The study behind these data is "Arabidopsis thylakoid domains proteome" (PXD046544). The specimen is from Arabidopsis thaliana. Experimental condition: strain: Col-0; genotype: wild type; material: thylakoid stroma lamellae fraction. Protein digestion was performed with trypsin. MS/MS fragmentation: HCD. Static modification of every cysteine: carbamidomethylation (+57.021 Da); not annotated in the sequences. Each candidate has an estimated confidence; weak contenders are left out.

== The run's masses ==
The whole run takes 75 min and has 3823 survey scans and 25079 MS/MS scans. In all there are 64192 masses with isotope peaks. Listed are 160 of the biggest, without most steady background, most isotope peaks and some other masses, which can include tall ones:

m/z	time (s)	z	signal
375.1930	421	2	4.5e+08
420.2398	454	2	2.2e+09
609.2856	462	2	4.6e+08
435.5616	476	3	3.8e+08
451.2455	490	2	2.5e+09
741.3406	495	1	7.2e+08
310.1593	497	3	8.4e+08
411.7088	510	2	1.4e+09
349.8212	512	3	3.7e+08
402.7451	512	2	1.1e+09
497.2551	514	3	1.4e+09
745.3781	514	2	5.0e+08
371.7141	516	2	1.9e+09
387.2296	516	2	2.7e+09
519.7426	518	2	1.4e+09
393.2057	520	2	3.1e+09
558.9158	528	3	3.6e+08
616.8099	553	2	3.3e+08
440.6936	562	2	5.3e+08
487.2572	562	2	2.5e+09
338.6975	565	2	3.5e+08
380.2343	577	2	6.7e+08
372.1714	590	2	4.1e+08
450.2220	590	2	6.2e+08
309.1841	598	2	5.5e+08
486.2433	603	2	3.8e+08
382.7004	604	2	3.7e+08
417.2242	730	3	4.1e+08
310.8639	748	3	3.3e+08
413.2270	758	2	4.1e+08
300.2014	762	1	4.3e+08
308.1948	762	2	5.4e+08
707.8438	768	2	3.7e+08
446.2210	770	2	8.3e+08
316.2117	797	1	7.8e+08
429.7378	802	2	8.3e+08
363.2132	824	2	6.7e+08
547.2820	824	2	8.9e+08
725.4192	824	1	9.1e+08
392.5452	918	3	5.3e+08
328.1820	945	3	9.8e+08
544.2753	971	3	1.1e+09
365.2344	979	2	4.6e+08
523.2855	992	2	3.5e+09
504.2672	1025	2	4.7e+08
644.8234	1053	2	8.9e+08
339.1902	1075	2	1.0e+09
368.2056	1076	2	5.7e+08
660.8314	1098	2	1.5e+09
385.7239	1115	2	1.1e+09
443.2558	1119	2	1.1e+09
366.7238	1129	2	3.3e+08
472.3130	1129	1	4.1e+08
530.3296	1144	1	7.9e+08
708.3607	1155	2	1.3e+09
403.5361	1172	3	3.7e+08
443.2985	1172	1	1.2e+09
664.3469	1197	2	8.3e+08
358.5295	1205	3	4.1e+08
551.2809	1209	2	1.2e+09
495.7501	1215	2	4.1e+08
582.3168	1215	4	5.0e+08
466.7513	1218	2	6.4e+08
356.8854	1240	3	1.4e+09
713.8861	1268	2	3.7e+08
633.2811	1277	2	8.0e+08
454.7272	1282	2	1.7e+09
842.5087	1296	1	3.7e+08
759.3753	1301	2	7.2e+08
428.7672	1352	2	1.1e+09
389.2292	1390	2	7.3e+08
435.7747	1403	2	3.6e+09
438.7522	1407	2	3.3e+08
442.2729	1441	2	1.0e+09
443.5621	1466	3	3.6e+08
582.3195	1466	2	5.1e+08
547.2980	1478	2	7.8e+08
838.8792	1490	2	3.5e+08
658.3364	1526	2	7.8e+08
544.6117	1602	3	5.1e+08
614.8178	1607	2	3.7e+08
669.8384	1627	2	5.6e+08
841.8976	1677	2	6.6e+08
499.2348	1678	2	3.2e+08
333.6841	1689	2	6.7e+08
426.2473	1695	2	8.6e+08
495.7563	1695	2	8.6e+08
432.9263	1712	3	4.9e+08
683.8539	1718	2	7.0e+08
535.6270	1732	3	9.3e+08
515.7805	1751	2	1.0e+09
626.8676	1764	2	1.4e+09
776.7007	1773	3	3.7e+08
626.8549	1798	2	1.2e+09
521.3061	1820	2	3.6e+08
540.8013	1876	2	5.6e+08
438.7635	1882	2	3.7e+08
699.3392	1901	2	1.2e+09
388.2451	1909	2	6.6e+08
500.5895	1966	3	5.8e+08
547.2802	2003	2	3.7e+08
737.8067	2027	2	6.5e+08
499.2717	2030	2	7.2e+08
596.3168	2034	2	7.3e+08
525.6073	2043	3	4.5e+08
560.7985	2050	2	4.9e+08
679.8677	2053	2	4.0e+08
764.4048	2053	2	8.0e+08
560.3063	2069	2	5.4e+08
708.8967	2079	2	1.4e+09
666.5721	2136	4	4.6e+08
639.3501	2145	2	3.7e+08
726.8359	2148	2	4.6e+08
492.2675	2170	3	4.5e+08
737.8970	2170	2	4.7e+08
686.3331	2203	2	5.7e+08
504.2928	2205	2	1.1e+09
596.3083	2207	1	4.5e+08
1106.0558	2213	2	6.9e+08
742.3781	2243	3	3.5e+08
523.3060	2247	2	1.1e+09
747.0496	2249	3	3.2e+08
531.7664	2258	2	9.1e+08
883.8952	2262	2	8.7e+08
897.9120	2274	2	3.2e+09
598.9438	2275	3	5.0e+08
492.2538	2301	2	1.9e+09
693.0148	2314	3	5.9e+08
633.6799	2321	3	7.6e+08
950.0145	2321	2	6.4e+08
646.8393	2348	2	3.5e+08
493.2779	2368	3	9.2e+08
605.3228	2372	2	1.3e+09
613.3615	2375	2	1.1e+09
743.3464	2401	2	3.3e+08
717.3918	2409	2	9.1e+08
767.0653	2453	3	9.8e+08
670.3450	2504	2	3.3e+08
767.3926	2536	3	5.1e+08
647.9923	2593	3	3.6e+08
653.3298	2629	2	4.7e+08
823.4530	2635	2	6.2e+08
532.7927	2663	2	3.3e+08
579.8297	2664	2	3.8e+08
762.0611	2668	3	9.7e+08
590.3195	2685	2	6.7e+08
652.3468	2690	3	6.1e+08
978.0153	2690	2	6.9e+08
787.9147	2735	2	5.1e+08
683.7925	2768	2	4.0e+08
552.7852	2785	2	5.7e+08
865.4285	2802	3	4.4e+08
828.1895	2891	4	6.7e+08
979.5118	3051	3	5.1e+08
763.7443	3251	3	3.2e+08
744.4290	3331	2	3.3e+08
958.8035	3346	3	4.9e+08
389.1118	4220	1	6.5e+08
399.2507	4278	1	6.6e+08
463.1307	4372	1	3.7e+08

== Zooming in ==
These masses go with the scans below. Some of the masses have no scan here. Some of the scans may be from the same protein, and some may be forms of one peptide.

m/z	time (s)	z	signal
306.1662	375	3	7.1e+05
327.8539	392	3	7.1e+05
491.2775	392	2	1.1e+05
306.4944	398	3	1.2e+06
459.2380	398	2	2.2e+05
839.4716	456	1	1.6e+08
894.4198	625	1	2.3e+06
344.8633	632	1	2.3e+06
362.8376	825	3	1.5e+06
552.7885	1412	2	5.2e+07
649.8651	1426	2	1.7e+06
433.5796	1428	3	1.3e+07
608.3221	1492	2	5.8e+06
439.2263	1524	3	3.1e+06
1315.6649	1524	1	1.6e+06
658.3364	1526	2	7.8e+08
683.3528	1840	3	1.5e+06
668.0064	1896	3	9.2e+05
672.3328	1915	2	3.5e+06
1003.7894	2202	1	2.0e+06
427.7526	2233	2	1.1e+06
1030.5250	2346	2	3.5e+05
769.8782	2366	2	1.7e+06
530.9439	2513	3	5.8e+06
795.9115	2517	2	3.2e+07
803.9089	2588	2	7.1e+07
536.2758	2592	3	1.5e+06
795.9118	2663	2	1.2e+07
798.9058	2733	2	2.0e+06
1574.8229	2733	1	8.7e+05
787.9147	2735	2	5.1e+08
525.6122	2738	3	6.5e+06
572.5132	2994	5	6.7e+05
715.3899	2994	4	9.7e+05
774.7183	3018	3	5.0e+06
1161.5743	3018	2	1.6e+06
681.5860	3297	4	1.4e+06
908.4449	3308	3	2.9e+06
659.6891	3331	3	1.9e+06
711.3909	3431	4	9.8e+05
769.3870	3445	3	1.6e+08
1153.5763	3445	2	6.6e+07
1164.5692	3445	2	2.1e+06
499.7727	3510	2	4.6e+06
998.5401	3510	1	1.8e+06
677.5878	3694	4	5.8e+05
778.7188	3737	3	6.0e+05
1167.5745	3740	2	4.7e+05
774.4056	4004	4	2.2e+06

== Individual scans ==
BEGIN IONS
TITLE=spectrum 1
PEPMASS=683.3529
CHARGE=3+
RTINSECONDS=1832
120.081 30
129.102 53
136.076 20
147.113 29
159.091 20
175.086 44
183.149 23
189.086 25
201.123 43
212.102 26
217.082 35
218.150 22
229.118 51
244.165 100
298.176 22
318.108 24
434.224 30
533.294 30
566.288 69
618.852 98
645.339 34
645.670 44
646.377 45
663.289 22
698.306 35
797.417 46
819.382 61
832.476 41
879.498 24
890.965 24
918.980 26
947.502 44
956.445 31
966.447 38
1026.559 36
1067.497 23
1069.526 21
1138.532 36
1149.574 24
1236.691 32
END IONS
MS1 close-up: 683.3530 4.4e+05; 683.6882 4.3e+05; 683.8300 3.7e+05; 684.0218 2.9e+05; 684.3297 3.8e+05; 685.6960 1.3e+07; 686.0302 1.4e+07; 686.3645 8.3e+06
Call: unknown

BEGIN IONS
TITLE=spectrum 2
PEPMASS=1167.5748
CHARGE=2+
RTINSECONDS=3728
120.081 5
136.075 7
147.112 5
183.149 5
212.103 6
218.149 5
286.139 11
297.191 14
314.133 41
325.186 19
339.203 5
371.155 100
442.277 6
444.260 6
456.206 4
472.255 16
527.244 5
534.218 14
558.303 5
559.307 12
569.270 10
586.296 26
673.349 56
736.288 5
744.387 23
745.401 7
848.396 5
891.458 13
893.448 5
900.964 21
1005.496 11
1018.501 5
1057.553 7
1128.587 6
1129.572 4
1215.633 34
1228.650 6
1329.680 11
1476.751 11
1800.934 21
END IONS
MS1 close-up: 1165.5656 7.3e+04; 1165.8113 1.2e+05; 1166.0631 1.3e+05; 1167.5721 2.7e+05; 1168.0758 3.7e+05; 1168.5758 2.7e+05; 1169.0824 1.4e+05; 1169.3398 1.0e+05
Call: (fo)-GEVGYPGGIFNPLNFAPTQEAK
Confidence: 0.90
Protein: Chlorophyll a-b binding protein 4, chloroplastic (LHCA4, P27521)
Fragment assignments:
371.155	b4
673.349	y6
314.133	b3
1215.633	y11
586.296	internal PGGIFN
744.387	y7
1800.934	y17
900.964	y17++
325.186	internal NPL
472.255	internal IFNP
534.218	b5
891.458	y8
1005.496	y9
1476.751	y13
1329.680	y12
286.139	a3
136.075	immonium Y
212.103	internal NP
218.149	y2
147.112	y1
120.081	immonium F
527.244	internal PTQEA
456.206	internal PTQE

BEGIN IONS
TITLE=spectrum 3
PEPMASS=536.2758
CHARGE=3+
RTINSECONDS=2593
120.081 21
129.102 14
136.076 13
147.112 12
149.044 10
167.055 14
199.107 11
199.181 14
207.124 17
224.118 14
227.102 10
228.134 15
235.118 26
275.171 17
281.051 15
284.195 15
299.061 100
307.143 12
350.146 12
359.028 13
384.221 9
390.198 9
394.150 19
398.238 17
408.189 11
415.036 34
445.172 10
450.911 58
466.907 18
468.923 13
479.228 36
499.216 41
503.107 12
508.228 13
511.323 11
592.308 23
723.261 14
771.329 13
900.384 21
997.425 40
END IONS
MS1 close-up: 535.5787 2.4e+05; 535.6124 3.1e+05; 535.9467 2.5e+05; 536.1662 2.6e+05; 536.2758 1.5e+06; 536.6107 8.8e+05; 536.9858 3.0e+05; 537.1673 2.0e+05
Call: IGIINVPEW(diox)YDAGK
Confidence: 0.85
Protein: Chlorophyll a-b binding protein 4, chloroplastic (LHCA4, P27521)
Fragment assignments:
499.216	y8++
997.425	y8
398.238	internal GIIN
275.171	y3
284.195	b3
129.102	y1-H2O
723.261	internal PEW(diox)YD
771.329	y6
136.076	immonium Y
147.112	y1
511.323	b5
445.172	internal PEW(diox)
390.198	y4

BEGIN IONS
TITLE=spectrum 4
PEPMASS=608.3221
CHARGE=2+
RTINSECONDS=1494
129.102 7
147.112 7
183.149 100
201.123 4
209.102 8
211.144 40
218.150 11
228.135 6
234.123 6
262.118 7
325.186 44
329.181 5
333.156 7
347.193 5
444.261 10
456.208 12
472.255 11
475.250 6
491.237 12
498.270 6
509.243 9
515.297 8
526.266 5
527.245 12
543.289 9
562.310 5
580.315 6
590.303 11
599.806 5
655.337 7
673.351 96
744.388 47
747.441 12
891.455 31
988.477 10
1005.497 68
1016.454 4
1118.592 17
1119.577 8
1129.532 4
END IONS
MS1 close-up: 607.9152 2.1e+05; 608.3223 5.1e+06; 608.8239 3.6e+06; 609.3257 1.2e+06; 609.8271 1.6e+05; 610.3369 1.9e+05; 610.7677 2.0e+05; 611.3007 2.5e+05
Relative to scan 2, the neutral mass is about 1118.51 Da lighter. Shared peaks include scan 2's y1, y2, y6, y7, y8 and y9.
Call: PLNFAPTQEAK
Confidence: 0.99
Protein: Chlorophyll a-b binding protein 4, chloroplastic (LHCA4, P27521)
Fragment assignments:
183.149	a2
673.351	y6
1005.497	y9
744.388	y7
325.186	b3
211.144	b2
891.455	y8
1118.592	y10
456.208	internal PTQE
527.245	internal PTQEA
218.150	y2
472.255	b4
988.477	y9-NH3
444.261	a4
543.289	b5
515.297	a5
262.118	internal NF
147.112	y1
655.337	y6-H2O
129.102	y1-H2O
333.156	internal NFA
475.250	y4
234.123	internal NF-CO
228.135	internal LN
347.193	y3
329.181	y3-H2O
599.806	parent-NH3++
526.266	b5-NH3
201.123	y2-NH3

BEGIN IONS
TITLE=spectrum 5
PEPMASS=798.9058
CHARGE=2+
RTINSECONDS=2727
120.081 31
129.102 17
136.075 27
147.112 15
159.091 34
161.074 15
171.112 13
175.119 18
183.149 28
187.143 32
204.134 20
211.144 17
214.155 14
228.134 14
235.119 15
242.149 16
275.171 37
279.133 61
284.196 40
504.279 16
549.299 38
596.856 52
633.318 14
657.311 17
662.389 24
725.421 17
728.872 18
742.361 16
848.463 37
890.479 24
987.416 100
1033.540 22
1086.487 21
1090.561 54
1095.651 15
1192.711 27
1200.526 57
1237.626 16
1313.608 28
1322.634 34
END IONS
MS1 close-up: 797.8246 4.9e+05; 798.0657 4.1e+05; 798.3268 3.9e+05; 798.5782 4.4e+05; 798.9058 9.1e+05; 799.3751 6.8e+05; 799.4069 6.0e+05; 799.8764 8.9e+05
Relative to scan 3, this peptide measures about 10.01 Da lighter. The peaks in common include that scan's b3, y1 and y3. Shifted by that mass: that scan's y8 to 987.416.
Call: IGIINVPEWYDAGK with a sodium ion in place of a proton (+21.982 Da); the site is not settled
Confidence: 0.90
Protein: Chlorophyll a-b binding protein 4, chloroplastic (LHCA4, P27521)
Fragment assignments:
987.416	y8
1200.526	y10
284.196	b3
275.171	y3
159.091	immonium W
1322.634	b11
1313.608	y11
136.075	immonium Y
1086.487	y9
204.134	y2
657.311	y11++
129.102	y1-H2O
742.361	y13++
147.112	y1
228.134	internal IN
171.112	b2

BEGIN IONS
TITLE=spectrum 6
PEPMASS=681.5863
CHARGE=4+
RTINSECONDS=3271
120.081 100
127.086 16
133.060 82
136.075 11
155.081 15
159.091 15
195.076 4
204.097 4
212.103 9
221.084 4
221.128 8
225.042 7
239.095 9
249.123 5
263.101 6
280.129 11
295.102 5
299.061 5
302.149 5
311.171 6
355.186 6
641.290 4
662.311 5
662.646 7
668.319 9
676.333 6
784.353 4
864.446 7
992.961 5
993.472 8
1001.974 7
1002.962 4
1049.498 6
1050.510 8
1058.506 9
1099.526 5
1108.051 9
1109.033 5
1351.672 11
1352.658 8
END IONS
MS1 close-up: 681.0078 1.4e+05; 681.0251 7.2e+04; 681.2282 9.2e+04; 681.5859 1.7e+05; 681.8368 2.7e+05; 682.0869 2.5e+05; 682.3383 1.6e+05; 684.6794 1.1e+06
Call: GPFENLLQHLSDPW(ox)HNTIVQTFN
Confidence: 0.25
Next best: GPFENLLQHLSDPWH(ox)NTIVQTFN - 0.10
Localization is not certain.
Protein: Chlorophyll a-b binding protein 4, chloroplastic (LHCA4, P27521), if the peptide is right
Fragment assignments for the leading candidate:
120.081	immonium F
133.060	y1
127.086	a2
155.081	b2
159.091	immonium W
280.129	y2
1351.672	b12
668.319	b17+++
1108.051	b19++
1058.506	b18++
221.128	internal TF-CO
993.472	b17-NH3++
1001.974	b17++
676.333	b12++
263.101	y2-NH3
1049.498	b18-H2O++
249.123	internal TF
302.149	b3
1099.526	b19-NH3++
992.961	b17-H2O++
641.290	b6-NH3

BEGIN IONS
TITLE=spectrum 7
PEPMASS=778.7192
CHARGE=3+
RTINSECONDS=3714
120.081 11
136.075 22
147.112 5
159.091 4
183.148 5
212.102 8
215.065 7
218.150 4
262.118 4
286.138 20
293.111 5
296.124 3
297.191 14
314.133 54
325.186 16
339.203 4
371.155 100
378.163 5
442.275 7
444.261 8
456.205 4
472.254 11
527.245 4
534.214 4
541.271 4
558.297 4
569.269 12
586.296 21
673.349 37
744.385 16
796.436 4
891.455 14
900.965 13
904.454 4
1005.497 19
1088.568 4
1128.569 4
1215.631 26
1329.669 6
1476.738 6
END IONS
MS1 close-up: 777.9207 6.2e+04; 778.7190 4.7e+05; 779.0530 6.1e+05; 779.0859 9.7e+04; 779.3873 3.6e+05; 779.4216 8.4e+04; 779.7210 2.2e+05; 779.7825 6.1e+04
The same neutral mass as scan 2, in a different charge state and at about the same time. Recurring here: scan 2's y2, y6, y7, y8, y9, y11, y13 and y17++.
Call: (fo)-GEVGYPGGIFNPLNFAPTQEAK
Confidence: 0.90
Protein: Chlorophyll a-b binding protein 4, chloroplastic (LHCA4, P27521)
Fragment assignments:
371.155	b4
314.133	b3
673.349	y6
1215.631	y11
136.075	immonium Y
586.296	internal PGGIFN
286.138	a3
1005.497	y9
325.186	internal NPL
744.385	y7
891.455	y8
900.965	y17++
472.254	internal IFNP
120.081	immonium F
212.102	internal NP
215.065	b2
1476.738	y13
147.112	y1
218.150	y2
534.214	b5
456.205	internal PTQE
262.118	internal FN
527.245	internal PTQEA
296.124	b3-H2O

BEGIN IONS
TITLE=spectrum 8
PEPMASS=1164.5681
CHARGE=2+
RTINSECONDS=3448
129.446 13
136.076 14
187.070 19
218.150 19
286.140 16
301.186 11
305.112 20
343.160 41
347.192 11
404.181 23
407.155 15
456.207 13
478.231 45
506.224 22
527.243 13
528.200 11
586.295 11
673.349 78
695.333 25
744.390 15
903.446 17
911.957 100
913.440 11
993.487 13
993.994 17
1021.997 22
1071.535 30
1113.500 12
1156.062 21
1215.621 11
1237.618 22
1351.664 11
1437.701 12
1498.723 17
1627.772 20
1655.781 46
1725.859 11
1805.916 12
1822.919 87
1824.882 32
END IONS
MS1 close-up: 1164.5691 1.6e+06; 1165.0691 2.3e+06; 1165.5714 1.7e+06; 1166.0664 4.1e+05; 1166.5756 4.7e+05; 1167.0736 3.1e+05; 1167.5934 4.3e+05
Call: no peptide assigned

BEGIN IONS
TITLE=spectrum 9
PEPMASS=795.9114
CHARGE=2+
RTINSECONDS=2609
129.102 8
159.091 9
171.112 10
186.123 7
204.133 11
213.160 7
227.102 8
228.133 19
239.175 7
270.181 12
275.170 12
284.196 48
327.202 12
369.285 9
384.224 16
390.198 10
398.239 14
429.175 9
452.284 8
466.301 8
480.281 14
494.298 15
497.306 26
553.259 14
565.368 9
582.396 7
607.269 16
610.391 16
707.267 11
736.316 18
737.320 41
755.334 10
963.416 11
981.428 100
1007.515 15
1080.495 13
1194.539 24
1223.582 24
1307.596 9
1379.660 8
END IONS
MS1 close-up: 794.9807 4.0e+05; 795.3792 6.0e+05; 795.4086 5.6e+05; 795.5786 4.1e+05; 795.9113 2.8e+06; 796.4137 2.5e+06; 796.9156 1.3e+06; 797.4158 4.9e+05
Compared with scan 5, this peptide measures about 5.99 Da lighter. The peaks in common include scan 5's b2, b3, y2 and y3. Moved by the same mass: that scan's y8 to 981.428, y9 to 1080.495, y10 to 1194.539.
Call: IGIINVPEW(ox)YDAGK
Confidence: 0.75
Protein: Chlorophyll a-b binding protein 4, chloroplastic (LHCA4, P27521), if the peptide is right
Fragment assignments:
981.428	y8
284.196	b3
737.320	y6-H2O
1194.539	y10
228.133	internal IN
610.391	b6
494.298	b5-NH3
553.259	y5
398.239	internal GIIN
1080.495	y9
327.202	internal INV
275.170	y3
204.133	y2
707.267	internal PEW(ox)YD
963.416	y8-H2O
755.334	y6
390.198	y4
171.112	b2
159.091	immonium W
429.175	internal PEW(ox)
227.102	internal PE
129.102	y1-H2O
582.396	a6
186.123	y2-H2O

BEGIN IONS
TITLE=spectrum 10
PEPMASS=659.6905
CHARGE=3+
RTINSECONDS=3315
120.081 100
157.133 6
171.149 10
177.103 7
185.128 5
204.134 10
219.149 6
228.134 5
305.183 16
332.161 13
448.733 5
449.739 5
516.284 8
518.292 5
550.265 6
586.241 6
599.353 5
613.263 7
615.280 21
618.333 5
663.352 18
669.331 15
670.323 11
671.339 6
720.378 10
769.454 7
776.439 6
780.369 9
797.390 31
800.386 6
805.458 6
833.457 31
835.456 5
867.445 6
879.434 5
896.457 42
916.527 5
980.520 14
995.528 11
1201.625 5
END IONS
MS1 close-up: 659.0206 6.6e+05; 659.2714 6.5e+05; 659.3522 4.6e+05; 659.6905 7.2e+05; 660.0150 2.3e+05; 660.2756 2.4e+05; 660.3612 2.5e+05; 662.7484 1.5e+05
Call: LAM(ox)LAFLGFVVQH(ox)NVTGK
Confidence: 0.90
Protein: Chlorophyll a-b binding protein 4, chloroplastic (LHCA4, P27521)
Fragment assignments:
120.081	immonium F
833.457	b8
663.352	b6
305.183	y3
980.520	b9
332.161	b3
204.134	y2
516.284	b5
769.454	b8-CH4SO
671.339	y6
776.439	b7
805.458	a8
157.133	a2
449.739	y8++
228.134	internal VQ
185.128	b2
1201.625	y11
599.353	b6-CH4SO
916.527	b9-CH4SO
518.292	y5

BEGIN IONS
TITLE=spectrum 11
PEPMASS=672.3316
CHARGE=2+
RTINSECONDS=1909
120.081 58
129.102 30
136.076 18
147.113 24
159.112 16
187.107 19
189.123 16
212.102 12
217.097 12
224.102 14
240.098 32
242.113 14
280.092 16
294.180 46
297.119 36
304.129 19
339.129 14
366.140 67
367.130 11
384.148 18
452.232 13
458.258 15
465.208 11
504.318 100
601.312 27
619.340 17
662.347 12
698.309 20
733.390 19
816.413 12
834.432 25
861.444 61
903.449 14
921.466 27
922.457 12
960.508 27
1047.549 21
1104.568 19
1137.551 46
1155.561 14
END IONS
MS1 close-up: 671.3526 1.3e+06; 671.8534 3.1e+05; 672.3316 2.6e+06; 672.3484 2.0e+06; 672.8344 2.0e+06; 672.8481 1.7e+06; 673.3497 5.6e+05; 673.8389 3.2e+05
Call: (fo)-NPGSVNQDPIFK
Confidence: 0.90
Protein: Chlorophyll a-b binding protein 4, chloroplastic (LHCA4, P27521)
Fragment assignments:
504.318	y4
366.140	b4-H2O
861.444	y7
120.081	immonium F
294.180	y2
297.119	b3
240.098	b2
129.102	y1-H2O
601.312	y11++
960.508	y8
147.113	y1
1047.549	y9
1104.568	y10
187.107	internal SV
384.148	b4
619.340	y5
159.112	internal SV-CO
280.092	b3-NH3
242.113	internal PGS
224.102	internal PGS-H2O
212.102	a2
465.208	b5-H2O

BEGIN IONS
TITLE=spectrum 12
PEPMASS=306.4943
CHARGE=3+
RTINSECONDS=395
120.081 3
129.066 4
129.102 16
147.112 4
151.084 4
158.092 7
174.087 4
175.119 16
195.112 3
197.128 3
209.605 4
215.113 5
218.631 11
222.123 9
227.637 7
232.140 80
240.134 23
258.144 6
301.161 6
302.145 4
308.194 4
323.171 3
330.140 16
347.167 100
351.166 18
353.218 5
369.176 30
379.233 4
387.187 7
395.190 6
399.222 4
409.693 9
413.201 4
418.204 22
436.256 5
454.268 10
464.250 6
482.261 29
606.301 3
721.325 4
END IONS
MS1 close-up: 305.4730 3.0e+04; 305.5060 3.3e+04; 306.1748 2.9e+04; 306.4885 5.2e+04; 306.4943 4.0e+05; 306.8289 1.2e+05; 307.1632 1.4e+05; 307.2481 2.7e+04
Call: EKELAN(deam)GR
Confidence: 0.99
Protein: Chlorophyll a-b binding protein 4, chloroplastic (LHCA4, P27521)
Fragment assignments:
347.167	y3
232.140	y2
369.176	b3-H2O
482.261	b4-H2O
240.134	b2-H2O
418.204	y4
175.119	y1
330.140	y3-NH3
158.092	y1-NH3
387.187	b3
258.144	b2
215.113	y2-NH3
174.087	y3++
209.605	y4++

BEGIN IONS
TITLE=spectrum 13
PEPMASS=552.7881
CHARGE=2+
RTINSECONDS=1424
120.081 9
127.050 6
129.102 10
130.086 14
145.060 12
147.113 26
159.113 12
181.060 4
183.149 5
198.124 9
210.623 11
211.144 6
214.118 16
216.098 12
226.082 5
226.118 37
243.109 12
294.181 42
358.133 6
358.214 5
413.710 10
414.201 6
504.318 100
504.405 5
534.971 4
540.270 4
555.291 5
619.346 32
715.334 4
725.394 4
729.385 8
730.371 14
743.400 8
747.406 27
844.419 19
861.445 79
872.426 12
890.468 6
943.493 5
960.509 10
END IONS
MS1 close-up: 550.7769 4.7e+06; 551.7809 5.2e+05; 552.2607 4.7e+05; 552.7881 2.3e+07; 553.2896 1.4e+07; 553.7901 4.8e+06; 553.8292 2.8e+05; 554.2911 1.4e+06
Relative to scan 11, the neutral mass is about 239.09 Da lighter. Shared peaks include that scan's y1, y2, y4, y5, y7 and y8. Shifted by that mass: scan 11's b4 to 145.060 (b2 here).
Call: GSVNQDPIFK
Confidence: 0.99
Protein: Chlorophyll a-b binding protein 4, chloroplastic (LHCA4, P27521)
Fragment assignments:
504.318	y4
861.445	y7
294.181	y2
226.118	b3-H2O
619.346	y5
747.406	y6
147.113	y1
844.419	y7-NH3
214.118	internal VN
730.371	y6-NH3
130.086	y1-NH3
145.060	b2
243.109	internal NQ
960.509	y8
129.102	y1-H2O
120.081	immonium F
729.385	y6-H2O
211.144	internal PI
127.050	b2-H2O
358.133	internal NQD
183.149	internal PI-CO
943.493	y8-NH3
358.214	internal PIF

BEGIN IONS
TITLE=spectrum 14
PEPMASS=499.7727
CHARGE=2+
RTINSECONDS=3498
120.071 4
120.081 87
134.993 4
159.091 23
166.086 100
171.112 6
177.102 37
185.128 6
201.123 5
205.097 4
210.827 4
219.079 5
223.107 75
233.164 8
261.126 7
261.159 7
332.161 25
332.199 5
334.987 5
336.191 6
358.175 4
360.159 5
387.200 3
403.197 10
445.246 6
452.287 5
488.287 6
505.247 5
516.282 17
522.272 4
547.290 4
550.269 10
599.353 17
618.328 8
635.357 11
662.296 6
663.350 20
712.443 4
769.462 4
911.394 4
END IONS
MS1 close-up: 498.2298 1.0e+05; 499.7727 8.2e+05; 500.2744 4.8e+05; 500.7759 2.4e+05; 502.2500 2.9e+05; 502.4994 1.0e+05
Against scan 10, the neutral mass is about 978.52 Da lighter. The peaks in common include that scan's b2, b3, b5 and b6. Moved by the same mass: scan 10's y11 to 223.107 (y2 here).
Call: LAM(ox)LAFLGF
Confidence: 0.99
Protein: Chlorophyll a-b binding protein 4, chloroplastic (LHCA4, P27521) (or a close relative)
Fragment assignments:
166.086	y1
120.081	immonium F
223.107	y2
332.161	b3
663.350	b6
599.353	b6-CH4SO
516.282	b5
635.357	a6
403.197	internal AM(ox)LA
233.164	internal FL-CO
261.126	internal M(ox)L
261.159	internal FL
488.287	a5
171.112	internal LG
445.246	b4
185.128	b2
336.191	y3
332.199	internal LAF
219.079	internal AM(ox)
452.287	b5-CH4SO
205.097	y2-H2O
769.462	b8-CH4SO

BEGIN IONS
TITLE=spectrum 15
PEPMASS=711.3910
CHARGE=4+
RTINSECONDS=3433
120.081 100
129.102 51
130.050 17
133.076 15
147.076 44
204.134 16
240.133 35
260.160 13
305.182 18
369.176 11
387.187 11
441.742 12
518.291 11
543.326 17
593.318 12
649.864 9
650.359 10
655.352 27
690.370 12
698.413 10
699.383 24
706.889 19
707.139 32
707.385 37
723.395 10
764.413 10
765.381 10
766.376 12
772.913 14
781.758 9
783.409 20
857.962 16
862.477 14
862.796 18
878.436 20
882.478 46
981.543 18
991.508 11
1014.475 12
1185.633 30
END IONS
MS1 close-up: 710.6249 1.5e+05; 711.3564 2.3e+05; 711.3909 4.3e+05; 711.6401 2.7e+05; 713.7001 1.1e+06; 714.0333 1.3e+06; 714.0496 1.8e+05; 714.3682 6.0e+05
Against scan 10, this peptide measures about 865.49 Da heavier. Shared peaks include that scan's y2, y3 and y5.
Call: EKELANGRLAMLAFLGFVVQHNVTGK
Confidence: 0.99
Protein: Chlorophyll a-b binding protein 4, chloroplastic (LHCA4, P27521)
Fragment assignments:
120.081	immonium F
129.102	y1-H2O
882.478	y8
707.385	parent-NH3++++ iso1
240.133	b2-H2O
707.139	parent-NH3++++
1185.633	y11
655.352	y6
699.383	b13++
783.409	y7
706.889	parent-H2O++++
305.182	y3
981.543	y9
204.134	y2
857.962	b16++
862.477	y24+++
772.913	b14++
766.376	y7-NH3
593.318	y11++
441.742	y8++
690.370	b13-H2O++
369.176	b3-H2O
387.187	b3
518.291	y5
764.413	b14-NH3++
723.395	y13++
649.864	y12++
781.758	y22+++

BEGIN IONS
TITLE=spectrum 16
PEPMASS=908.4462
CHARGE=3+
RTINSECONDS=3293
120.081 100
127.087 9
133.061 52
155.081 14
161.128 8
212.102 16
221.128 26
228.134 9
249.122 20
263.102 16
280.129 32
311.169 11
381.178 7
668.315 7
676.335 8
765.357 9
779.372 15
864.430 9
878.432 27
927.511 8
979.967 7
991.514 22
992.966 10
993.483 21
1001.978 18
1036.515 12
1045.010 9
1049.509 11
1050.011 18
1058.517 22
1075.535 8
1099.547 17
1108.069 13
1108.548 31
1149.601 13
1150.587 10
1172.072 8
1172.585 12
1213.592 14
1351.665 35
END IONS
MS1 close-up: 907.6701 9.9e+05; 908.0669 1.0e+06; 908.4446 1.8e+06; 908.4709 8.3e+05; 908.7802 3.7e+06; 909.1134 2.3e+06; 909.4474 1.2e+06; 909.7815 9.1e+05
Call: GPFENLLQHLSDPW(ox)HNTIVQTFN
Confidence: 0.25
Next best: GPFENLLQHLSDPWH(ox)NTIVQTFN - 0.10
Localization is not certain.
Protein: Chlorophyll a-b binding protein 4, chloroplastic (LHCA4, P27521), if the peptide is right
Fragment assignments for the leading candidate:
120.081	immonium F
133.061	y1
1351.665	b12
280.129	y2
221.128	internal TF-CO
1058.517	b18++
249.122	internal TF
1001.978	b17++
1050.011	b18-NH3++
1099.547	b19-NH3++
263.102	y2-NH3
155.081	b2
1213.592	b21-H2O++
1149.601	b10
1036.515	b9
1049.509	b18-H2O++
992.966	b17-H2O++
127.087	a2
228.134	internal NL
676.335	b12++
1172.072	b20++
381.178	y3

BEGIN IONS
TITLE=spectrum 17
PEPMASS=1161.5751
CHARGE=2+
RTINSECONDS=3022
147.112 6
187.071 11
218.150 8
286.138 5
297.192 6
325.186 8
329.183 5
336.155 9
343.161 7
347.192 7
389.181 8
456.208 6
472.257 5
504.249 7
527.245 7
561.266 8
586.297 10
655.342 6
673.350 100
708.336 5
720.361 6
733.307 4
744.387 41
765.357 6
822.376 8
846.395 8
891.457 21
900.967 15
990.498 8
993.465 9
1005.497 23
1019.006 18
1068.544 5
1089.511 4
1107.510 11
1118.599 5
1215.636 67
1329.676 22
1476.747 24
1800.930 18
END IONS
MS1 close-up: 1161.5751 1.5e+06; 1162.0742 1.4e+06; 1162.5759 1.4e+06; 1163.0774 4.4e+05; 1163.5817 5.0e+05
Call: no confident match

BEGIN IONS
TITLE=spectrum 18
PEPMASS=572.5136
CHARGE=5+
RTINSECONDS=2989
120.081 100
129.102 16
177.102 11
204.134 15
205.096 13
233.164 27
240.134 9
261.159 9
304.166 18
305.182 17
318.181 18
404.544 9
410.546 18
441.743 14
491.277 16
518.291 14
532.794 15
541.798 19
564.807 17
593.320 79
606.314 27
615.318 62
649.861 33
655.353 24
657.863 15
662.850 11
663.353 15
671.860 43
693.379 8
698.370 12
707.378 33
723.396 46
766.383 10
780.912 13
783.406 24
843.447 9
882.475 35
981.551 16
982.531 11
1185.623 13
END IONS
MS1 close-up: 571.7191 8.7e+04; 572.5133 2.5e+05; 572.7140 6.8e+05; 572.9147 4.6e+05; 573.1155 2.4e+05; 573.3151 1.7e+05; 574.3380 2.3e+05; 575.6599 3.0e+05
Relative to scan 15, this peptide measures about 16.00 Da heavier. Shared peaks include that scan's y7, y8, y8++, y9, y11, y11++, y12++ and y13++. Moved by the same mass, divided by the ion's charge: that scan's b13++ to 707.378, b14++ to 780.912.
Call: EKELANGRLAM(ox)LAFLGFVVQHNVTGK
Confidence: 0.99
Protein: Chlorophyll a-b binding protein 4, chloroplastic (LHCA4, P27521)
Fragment assignments:
120.081	immonium F
593.320	y11++
615.318	b11++
723.396	y13++
671.860	b12++
882.475	y8
649.861	y12++
707.378	b13++
233.164	internal FL-CO
606.314	b11-H2O++
783.406	y7
655.353	y6
541.798	b10++
410.546	b11+++
304.166	internal GFV
318.181	internal FLG
564.807	y10++
305.182	y3
981.551	y9
491.277	y9++
129.102	y1-H2O
532.794	b10-H2O++
204.134	y2
663.353	b12-NH3++
518.291	y5
441.743	y8++
205.096	internal GF
780.912	b14++
1185.623	y11
698.370	b13-H2O++
662.850	b12-H2O++
177.102	internal GF-CO
766.383	y7-NH3
261.159	internal FL
240.134	b2-H2O

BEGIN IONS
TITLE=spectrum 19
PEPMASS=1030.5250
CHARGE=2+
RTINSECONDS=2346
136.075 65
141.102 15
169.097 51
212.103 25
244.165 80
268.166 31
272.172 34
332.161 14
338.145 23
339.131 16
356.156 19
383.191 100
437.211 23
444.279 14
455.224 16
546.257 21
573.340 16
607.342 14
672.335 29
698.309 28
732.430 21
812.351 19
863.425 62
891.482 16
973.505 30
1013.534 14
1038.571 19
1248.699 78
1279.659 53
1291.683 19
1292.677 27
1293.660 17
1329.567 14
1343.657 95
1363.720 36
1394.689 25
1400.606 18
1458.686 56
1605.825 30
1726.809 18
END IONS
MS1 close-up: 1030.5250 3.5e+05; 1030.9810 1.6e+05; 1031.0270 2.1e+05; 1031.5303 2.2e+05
Call: NPGSVNQDPIFK(fo)QYSLPK
Confidence: 0.90
Protein: Chlorophyll a-b binding protein 4, chloroplastic (LHCA4, P27521)
Fragment assignments:
244.165	y2
1248.699	y10
136.075	immonium Y
1363.720	y11
973.505	y17++
1605.825	y13
212.103	b2
437.211	b5-H2O
338.145	b4-H2O
812.351	b8
356.156	b4
1038.571	y8
891.482	y7
339.131	b4-NH3
455.224	b5
444.279	y4
607.342	y5

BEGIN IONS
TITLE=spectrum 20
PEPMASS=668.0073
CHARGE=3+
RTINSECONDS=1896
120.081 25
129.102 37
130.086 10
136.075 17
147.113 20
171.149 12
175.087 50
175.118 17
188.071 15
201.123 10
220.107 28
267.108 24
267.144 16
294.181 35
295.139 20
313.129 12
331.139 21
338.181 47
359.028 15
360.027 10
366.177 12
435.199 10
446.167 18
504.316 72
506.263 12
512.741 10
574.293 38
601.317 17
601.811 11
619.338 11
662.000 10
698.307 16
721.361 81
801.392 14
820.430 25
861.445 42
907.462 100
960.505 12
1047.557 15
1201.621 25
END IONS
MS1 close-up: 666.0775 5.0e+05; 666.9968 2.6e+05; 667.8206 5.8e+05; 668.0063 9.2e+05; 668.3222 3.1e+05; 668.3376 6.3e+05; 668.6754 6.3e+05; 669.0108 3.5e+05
Compared with scan 13, the neutral mass is about 897.44 Da heavier. Recurring here: scan 13's y1, y2, y4, y5, y7 and y8.
Call: W(ox)QDIKNPGSVNQDPIFK
Confidence: 0.75
Protein: Chlorophyll a-b binding protein 4, chloroplastic (LHCA4, P27521), if the peptide is right
Fragment assignments:
504.316	y4
175.087	a1
861.445	y7
129.102	y1-H2O
294.181	y2
1201.621	y11
120.081	immonium F
331.139	b2
147.113	y1
446.167	b3
601.317	y11++
1047.557	y9
801.392	b6
960.505	y8
313.129	b2-H2O
619.338	y5
130.086	y1-NH3
662.000	parent-H2O+++
512.741	b9-H2O++

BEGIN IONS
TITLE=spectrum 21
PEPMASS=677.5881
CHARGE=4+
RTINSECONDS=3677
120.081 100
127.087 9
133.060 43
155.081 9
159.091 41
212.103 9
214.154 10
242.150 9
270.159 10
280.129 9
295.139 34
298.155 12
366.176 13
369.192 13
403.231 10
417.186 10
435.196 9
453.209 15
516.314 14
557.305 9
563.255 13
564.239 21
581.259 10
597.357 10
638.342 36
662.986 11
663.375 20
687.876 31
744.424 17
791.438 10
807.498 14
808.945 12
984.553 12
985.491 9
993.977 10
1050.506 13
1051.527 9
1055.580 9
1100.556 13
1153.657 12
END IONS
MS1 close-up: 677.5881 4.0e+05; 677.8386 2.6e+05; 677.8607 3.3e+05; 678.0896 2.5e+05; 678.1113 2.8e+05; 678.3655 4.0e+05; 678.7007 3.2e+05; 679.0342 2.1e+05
Call: GPFENLLQHLSDPWHNTIVQTFN
Confidence: 0.60
Protein: Chlorophyll a-b binding protein 4, chloroplastic (LHCA4, P27521), if the peptide is right
Fragment assignments:
120.081	immonium F
133.060	y1
159.091	immonium W
453.209	internal HLSD
1050.506	b18++
662.986	b17+++
993.977	b17++
155.081	b2
280.129	y2
127.087	a2

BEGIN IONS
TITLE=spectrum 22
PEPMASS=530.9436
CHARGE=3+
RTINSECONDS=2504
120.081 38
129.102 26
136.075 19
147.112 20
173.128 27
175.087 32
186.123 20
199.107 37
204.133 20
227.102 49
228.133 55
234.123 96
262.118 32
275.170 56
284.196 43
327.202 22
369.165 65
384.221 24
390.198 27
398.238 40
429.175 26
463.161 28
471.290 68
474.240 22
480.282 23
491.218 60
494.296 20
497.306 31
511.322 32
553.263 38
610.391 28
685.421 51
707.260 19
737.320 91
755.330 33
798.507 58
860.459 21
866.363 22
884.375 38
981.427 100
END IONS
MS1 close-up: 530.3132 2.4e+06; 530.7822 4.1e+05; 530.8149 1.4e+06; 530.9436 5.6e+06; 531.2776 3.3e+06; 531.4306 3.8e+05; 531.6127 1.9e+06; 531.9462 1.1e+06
Compared with scan 5, the neutral mass is about 5.99 Da lighter. Shared peaks include scan 5's b3, y1, y2 and y3. Shifted by that mass: scan 5's y8 to 981.427.
Call: IGIINVPEW(ox)YDAGK
Confidence: 0.90
Protein: Chlorophyll a-b binding protein 4, chloroplastic (LHCA4, P27521)
Fragment assignments:
981.427	y8
737.320	y6-H2O
369.165	y6-H2O++
491.218	y8++
275.170	y3
228.133	internal IN
227.102	internal PE
284.196	b3
398.238	internal GIIN
553.263	y5
884.375	y7
199.107	internal PE-CO
755.330	y6
511.322	b5
610.391	b6
390.198	y4
429.175	internal PEW(ox)
129.102	y1-H2O
866.363	y7-H2O
474.240	y12+++
327.202	internal INV
147.112	y1
494.296	b5-NH3
204.133	y2
186.123	y2-H2O
136.075	immonium Y
707.260	internal PEW(ox)YD

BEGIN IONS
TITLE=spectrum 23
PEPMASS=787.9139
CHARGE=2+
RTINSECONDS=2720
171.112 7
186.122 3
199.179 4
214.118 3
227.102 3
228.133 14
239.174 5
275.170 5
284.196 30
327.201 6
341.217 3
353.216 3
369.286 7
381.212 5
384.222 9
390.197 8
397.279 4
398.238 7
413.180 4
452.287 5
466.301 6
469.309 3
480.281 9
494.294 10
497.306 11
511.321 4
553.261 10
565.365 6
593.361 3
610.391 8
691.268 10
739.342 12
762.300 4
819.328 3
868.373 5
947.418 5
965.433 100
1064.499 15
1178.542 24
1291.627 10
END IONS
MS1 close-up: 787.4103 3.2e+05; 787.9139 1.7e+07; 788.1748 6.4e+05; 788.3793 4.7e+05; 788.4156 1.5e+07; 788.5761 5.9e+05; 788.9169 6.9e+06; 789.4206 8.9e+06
Against scan 22, this peptide measures about 16.00 Da lighter. Shared peaks include that scan's b3, b5, b6, y3, y4 and y5. Moved by the same mass: that scan's y6 to 739.342, y7 to 868.373, y8 to 965.433.
Call: IGIINVPEWYDAGK
Confidence: 0.99
Protein: Chlorophyll a-b binding protein 4, chloroplastic (LHCA4, P27521)
Fragment assignments:
965.433	y8
284.196	b3
1178.542	y10
1064.499	y9
228.133	internal IN
739.342	y6
691.268	internal PEWYD
1291.627	y11
494.294	b5-NH3
553.261	y5
610.391	b6
390.197	y4
398.238	internal GIIN
171.112	b2
369.286	a4
327.201	internal INV
868.373	y7
275.170	y3
947.418	y8-H2O
413.180	internal PEW
511.321	b5
397.279	b4
214.118	internal NV
227.102	internal PE
186.122	y2-H2O
593.361	b6-NH3
341.217	internal IIN

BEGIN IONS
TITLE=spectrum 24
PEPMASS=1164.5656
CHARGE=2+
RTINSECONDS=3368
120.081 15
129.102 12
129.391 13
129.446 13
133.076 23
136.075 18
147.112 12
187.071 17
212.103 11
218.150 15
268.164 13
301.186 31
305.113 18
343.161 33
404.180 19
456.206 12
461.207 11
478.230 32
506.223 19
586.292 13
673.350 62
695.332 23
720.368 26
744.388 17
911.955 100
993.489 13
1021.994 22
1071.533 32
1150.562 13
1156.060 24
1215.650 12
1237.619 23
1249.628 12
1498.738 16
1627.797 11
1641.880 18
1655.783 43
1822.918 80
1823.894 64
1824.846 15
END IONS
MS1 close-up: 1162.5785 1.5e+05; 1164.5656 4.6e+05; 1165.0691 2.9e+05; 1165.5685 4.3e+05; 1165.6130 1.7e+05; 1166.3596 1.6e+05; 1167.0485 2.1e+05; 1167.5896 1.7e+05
Call: unassigned

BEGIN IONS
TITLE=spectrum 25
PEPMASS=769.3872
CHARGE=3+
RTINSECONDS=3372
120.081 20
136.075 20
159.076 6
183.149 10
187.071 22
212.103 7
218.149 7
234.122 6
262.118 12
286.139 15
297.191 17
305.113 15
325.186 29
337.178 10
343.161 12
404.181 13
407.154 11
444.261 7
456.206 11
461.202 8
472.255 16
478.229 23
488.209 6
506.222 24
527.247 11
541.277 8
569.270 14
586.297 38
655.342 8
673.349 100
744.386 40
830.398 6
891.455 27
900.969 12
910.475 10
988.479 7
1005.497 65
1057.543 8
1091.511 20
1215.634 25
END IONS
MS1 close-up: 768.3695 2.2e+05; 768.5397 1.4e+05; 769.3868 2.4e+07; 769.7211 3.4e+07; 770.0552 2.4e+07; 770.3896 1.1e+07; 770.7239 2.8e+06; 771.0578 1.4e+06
Compared with scan 2, the neutral mass is about 28.00 Da lighter. The peaks in common include that scan's y2, y6, y7, y8, y9, y11 and y17++. Moved by the same mass: that scan's b3 to 286.139, b4 to 343.161, b5 to 506.222.
Call: GEVGYPGGIFNPLNFAPTQEAK
Confidence: 0.99
Protein: Chlorophyll a-b binding protein 4, chloroplastic (LHCA4, P27521)
Fragment assignments:
673.349	y6
1005.497	y9
744.386	y7
586.297	internal PGGIFN
325.186	internal NPL
891.455	y8
1215.634	y11
506.222	b5
478.229	a5
187.071	b2
1091.511	b11
136.075	immonium Y
120.081	immonium F
472.255	internal IFNP
286.139	b3
900.969	y17++
343.161	b4
262.118	internal FN
527.247	internal PTQEA
456.206	internal PTQE
337.178	y6++
655.342	y6-H2O
212.103	internal NP
988.479	y9-NH3
218.149	y2
159.076	a2
488.209	b5-H2O
830.398	b9
234.122	internal FN-CO

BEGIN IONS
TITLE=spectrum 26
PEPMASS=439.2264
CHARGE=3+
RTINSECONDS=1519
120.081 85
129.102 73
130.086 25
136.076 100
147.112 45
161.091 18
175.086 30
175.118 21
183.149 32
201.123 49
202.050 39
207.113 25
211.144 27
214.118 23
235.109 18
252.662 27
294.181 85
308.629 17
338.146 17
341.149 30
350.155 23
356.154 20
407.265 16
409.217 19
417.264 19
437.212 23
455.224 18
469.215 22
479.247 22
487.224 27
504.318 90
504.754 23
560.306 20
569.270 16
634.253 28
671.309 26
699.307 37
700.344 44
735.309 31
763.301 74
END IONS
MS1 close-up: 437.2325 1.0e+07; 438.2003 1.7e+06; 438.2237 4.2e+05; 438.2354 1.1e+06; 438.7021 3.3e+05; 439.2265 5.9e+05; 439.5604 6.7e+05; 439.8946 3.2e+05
Against scan 11, the neutral mass is about 27.99 Da lighter. Shared peaks include scan 11's y1, y2 and y4. Shifted by that mass: that scan's b4 to 356.154.
Call: NPGSVNQDPIFK
Confidence: 0.99
Protein: Chlorophyll a-b binding protein 4, chloroplastic (LHCA4, P27521)
Fragment assignments:
504.318	y4
120.081	immonium F
294.181	y2
129.102	y1-H2O
147.112	y1
252.662	y4++
130.086	y1-NH3
437.212	b5-H2O
356.154	b4
455.224	b5
338.146	b4-H2O
569.270	b6
407.265	y3

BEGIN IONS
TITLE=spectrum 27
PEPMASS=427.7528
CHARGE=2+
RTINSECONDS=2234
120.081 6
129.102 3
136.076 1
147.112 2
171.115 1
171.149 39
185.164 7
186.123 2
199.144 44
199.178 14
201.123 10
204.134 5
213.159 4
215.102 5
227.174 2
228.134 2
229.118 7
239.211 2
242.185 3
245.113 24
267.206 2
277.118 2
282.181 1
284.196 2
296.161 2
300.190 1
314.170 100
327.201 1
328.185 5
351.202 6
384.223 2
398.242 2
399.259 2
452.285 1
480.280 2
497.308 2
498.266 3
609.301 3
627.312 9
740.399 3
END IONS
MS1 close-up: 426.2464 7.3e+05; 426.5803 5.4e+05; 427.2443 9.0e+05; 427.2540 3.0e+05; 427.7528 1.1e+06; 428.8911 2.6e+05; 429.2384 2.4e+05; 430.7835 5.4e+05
Call: none found

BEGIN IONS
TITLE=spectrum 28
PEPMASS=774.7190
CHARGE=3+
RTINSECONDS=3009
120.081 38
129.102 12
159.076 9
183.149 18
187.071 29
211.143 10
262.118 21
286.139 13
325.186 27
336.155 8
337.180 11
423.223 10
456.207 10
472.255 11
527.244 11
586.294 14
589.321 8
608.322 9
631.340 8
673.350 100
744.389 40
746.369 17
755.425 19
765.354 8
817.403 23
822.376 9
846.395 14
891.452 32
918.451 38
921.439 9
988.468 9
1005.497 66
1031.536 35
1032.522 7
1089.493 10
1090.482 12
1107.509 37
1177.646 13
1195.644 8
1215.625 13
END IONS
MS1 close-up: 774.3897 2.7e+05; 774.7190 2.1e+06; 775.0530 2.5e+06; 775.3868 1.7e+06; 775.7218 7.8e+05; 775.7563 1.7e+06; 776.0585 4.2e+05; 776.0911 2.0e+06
Call: GEVGYP(ox)GGIFNPLNFAPTQEAK
Confidence: 0.35
Protein: Chlorophyll a-b binding protein 4, chloroplastic (LHCA4, P27521), if the peptide is right
Fragment assignments:
673.350	y6
1005.497	y9
744.389	y7
120.081	immonium F
1107.509	b11
891.452	y8
187.071	b2
325.186	internal NPL
262.118	internal FN
183.149	internal PL-CO
846.395	b9
1215.625	y11
286.139	b3
129.102	y1-H2O
1090.482	b11-NH3
527.244	internal PTQEA
337.180	y6++
472.255	internal IFNP
456.207	internal PTQE
211.143	internal PL
1089.493	b11-H2O
159.076	a2
988.468	y9-NH3
608.322	y11++

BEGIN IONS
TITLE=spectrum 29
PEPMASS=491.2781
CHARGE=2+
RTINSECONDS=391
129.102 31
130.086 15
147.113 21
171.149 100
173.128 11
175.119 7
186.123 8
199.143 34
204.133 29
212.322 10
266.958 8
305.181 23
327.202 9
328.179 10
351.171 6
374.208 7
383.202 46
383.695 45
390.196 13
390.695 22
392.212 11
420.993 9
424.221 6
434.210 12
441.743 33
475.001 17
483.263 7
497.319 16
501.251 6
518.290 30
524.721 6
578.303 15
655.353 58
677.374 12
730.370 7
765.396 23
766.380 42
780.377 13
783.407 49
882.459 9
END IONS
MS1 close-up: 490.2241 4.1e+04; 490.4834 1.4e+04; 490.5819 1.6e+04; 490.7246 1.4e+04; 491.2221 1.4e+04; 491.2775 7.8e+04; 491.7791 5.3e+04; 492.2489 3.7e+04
Against scan 15, this peptide measures about 1860.99 Da lighter. The peaks in common include that scan's y2, y3, y5, y6, y7 and y8++.
Call: VVQHNVTGK
Confidence: 0.99
Protein: Chlorophyll a-b binding protein 4, chloroplastic (LHCA4, P27521)
Fragment assignments:
171.149	a2
655.353	y6
783.407	y7
383.202	y7-H2O++
383.695	y7-NH3++
766.380	y7-NH3
199.143	b2
441.743	y8++
129.102	y1-H2O
518.290	y5
204.133	y2
765.396	y7-H2O
305.181	y3
147.113	y1
130.086	y1-NH3
578.303	b5
677.374	b6
392.212	y7++
328.179	y6++
327.202	b3
186.123	y2-H2O

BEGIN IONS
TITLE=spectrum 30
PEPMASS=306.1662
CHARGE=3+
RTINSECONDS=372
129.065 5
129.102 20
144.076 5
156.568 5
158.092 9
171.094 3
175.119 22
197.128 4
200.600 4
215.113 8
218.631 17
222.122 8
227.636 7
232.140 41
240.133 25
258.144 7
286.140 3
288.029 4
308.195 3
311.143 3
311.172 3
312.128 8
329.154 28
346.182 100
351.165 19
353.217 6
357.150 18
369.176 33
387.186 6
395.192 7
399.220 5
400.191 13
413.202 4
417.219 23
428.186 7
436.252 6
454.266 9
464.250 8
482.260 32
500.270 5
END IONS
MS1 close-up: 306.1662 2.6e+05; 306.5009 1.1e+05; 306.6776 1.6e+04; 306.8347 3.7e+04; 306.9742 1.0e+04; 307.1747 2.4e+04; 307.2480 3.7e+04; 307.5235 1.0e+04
Relative to scan 12, the neutral mass is about 0.98 Da lighter. The peaks in common include that scan's b2, b3, y1 and y2. Shifted by that mass: that scan's y3 to 346.182, y4 to 417.219.
Call: EKELANGR
Confidence: 0.99
Protein: Chlorophyll a-b binding protein 4, chloroplastic (LHCA4, P27521)
Fragment assignments:
346.182	y3
232.140	y2
369.176	b3-H2O
482.260	b4-H2O
329.154	y3-NH3
240.133	b2-H2O
417.219	y4
175.119	y1
400.191	y4-NH3
158.092	y1-NH3
215.113	y2-NH3
258.144	b2
387.186	b3
500.270	b4
200.600	y4-NH3++

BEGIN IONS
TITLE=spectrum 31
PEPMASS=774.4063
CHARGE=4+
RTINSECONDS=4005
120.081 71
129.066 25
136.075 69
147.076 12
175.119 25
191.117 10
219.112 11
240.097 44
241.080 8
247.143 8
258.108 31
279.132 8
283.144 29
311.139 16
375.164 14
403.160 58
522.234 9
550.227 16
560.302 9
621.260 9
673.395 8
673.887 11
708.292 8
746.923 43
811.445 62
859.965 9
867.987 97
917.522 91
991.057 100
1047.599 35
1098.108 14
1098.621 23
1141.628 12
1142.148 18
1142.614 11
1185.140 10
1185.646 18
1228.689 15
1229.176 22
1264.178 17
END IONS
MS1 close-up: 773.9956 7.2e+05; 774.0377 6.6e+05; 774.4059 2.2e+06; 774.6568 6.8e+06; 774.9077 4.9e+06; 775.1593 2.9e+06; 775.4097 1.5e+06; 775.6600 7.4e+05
Call: EQYFASSSTLFVIEFILFHYVEIRR
Confidence: 0.99
Protein: Chlorophyll a-b binding protein 4, chloroplastic (LHCA4, P27521)
Fragment assignments:
991.057	y15++
867.987	y13++
917.522	y14++
120.081	immonium F
136.075	immonium Y
811.445	y12++
403.160	b3-H2O
240.097	b2-H2O
746.923	y11++
1047.599	y16++
258.108	b2
283.144	internal YF-CO
175.119	y1
1185.646	y19++ iso1
1264.178	y21++
311.139	internal YF
550.227	b4-H2O
1098.108	y17++
1141.628	y18++
219.112	internal FA
191.117	internal FA-CO
1185.140	y19++
621.260	b5-H2O
560.302	y8++
673.395	y10++
708.292	b6-H2O
241.080	b2-NH3
247.143	internal FV

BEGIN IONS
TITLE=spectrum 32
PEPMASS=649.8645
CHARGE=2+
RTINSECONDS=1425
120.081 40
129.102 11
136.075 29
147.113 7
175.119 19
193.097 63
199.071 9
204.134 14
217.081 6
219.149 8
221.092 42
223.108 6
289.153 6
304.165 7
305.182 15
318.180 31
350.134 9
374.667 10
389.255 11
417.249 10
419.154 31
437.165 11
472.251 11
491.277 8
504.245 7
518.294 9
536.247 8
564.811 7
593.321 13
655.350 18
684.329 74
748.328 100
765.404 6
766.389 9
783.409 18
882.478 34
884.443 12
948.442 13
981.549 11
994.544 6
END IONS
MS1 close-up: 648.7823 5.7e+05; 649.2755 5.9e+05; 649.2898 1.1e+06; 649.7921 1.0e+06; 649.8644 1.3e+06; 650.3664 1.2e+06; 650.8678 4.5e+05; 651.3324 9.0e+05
Relative to scan 29, this peptide measures about 317.17 Da heavier. Shared peaks include that scan's y1, y2, y3, y5, y6 and y7. Shifted by that mass: scan 29's b6 to 994.544 (b9 here).
Call: LGFVVQHNVTGK
Confidence: 0.99
Protein: Chlorophyll a-b binding protein 4, chloroplastic (LHCA4, P27521)
Fragment assignments:
120.081	immonium F
882.478	y8
318.180	b3
655.350	y6
783.409	y7
305.182	y3
204.134	y2
593.321	y11++
389.255	a4
129.102	y1-H2O
981.549	y9
417.249	b4
518.294	y5
766.389	y7-NH3
491.277	y9++
564.811	y10++
304.165	internal GFV
147.113	y1
994.544	b9
765.404	y7-H2O

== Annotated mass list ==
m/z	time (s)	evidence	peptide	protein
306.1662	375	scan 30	EKELANGR	LHCA4
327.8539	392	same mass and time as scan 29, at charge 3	VVQHNVTGK	LHCA4
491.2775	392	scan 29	VVQHNVTGK	LHCA4
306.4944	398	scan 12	EKELAN(deam)GR	LHCA4
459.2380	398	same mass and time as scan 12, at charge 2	EKELAN(deam)GR	LHCA4
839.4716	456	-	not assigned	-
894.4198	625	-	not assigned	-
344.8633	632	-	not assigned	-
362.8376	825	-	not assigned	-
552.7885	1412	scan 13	GSVNQDPIFK	LHCA4
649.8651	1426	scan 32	LGFVVQHNVTGK	LHCA4
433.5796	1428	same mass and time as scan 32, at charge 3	LGFVVQHNVTGK	LHCA4
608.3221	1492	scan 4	PLNFAPTQEAK	LHCA4
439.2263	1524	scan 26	NPGSVNQDPIFK	LHCA4
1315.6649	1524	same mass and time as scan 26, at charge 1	NPGSVNQDPIFK	LHCA4
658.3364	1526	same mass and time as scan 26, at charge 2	NPGSVNQDPIFK	LHCA4
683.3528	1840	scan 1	not assigned	-
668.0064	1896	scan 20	W(ox)QDIKNPGSVNQDPIFK (uncertain)	LHCA4, if the peptide is right
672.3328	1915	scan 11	(fo)-NPGSVNQDPIFK	LHCA4
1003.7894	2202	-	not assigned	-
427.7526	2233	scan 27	not assigned	-
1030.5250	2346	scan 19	NPGSVNQDPIFK(fo)QYSLPK	LHCA4
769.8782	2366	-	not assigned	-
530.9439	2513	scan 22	IGIINVPEW(ox)YDAGK	LHCA4
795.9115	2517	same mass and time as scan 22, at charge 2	IGIINVPEW(ox)YDAGK	LHCA4
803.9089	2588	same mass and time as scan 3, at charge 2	IGIINVPEW(diox)YDAGK	LHCA4
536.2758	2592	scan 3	IGIINVPEW(diox)YDAGK	LHCA4
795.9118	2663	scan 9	IGIINVPEW(ox)YDAGK (uncertain)	LHCA4, if the peptide is right
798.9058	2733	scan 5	IGIINVPEWYDAGK with a sodium ion in place of a proton (+21.982 Da); the site is not settled	LHCA4
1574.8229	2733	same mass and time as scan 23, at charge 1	IGIINVPEWYDAGK	LHCA4
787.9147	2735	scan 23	IGIINVPEWYDAGK	LHCA4
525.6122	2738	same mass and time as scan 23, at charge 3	IGIINVPEWYDAGK	LHCA4
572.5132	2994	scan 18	EKELANGRLAM(ox)LAFLGFVVQHNVTGK	LHCA4
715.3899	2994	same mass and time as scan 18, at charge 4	EKELANGRLAM(ox)LAFLGFVVQHNVTGK	LHCA4
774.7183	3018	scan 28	GEVGYP(ox)GGIFNPLNFAPTQEAK (only a guess)	LHCA4, if the peptide is right
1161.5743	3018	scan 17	not assigned	-
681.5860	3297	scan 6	GPFENLLQHLSDPW(ox)HNTIVQTFN (only a guess)	LHCA4, if the peptide is right
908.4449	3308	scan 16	GPFENLLQHLSDPW(ox)HNTIVQTFN (only a guess)	LHCA4, if the peptide is right
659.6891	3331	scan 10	LAM(ox)LAFLGFVVQH(ox)NVTGK	LHCA4
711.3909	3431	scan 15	EKELANGRLAMLAFLGFVVQHNVTGK	LHCA4
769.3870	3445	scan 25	GEVGYPGGIFNPLNFAPTQEAK	LHCA4
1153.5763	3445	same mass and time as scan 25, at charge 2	GEVGYPGGIFNPLNFAPTQEAK	LHCA4
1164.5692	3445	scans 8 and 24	not assigned	-
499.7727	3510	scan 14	LAM(ox)LAFLGF	LHCA4 (or a close relative)
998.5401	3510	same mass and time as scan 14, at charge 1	LAM(ox)LAFLGF	LHCA4 (or a close relative)
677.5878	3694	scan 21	GPFENLLQHLSDPWHNTIVQTFN (uncertain)	LHCA4, if the peptide is right
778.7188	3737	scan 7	(fo)-GEVGYPGGIFNPLNFAPTQEAK	LHCA4
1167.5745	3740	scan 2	(fo)-GEVGYPGGIFNPLNFAPTQEAK	LHCA4
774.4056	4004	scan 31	EQYFASSSTLFVIEFILFHYVEIRR	LHCA4

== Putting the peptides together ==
- Scans 2, 3, 4, 5, 7, 10, 11, 12, 13, 14, 15, 18, 19, 22, 23, 25, 26, 29, 30, 31 and 32: 13 peptides of Chlorophyll a-b binding protein 4, chloroplastic (LHCA4, P27521). These scans cover residues 119-157 and 163-228 of its 251 residues. 1 of the peptides could also come from a close relative. Scans 6, 9, 16, 20, 21 and 28 may belong here too.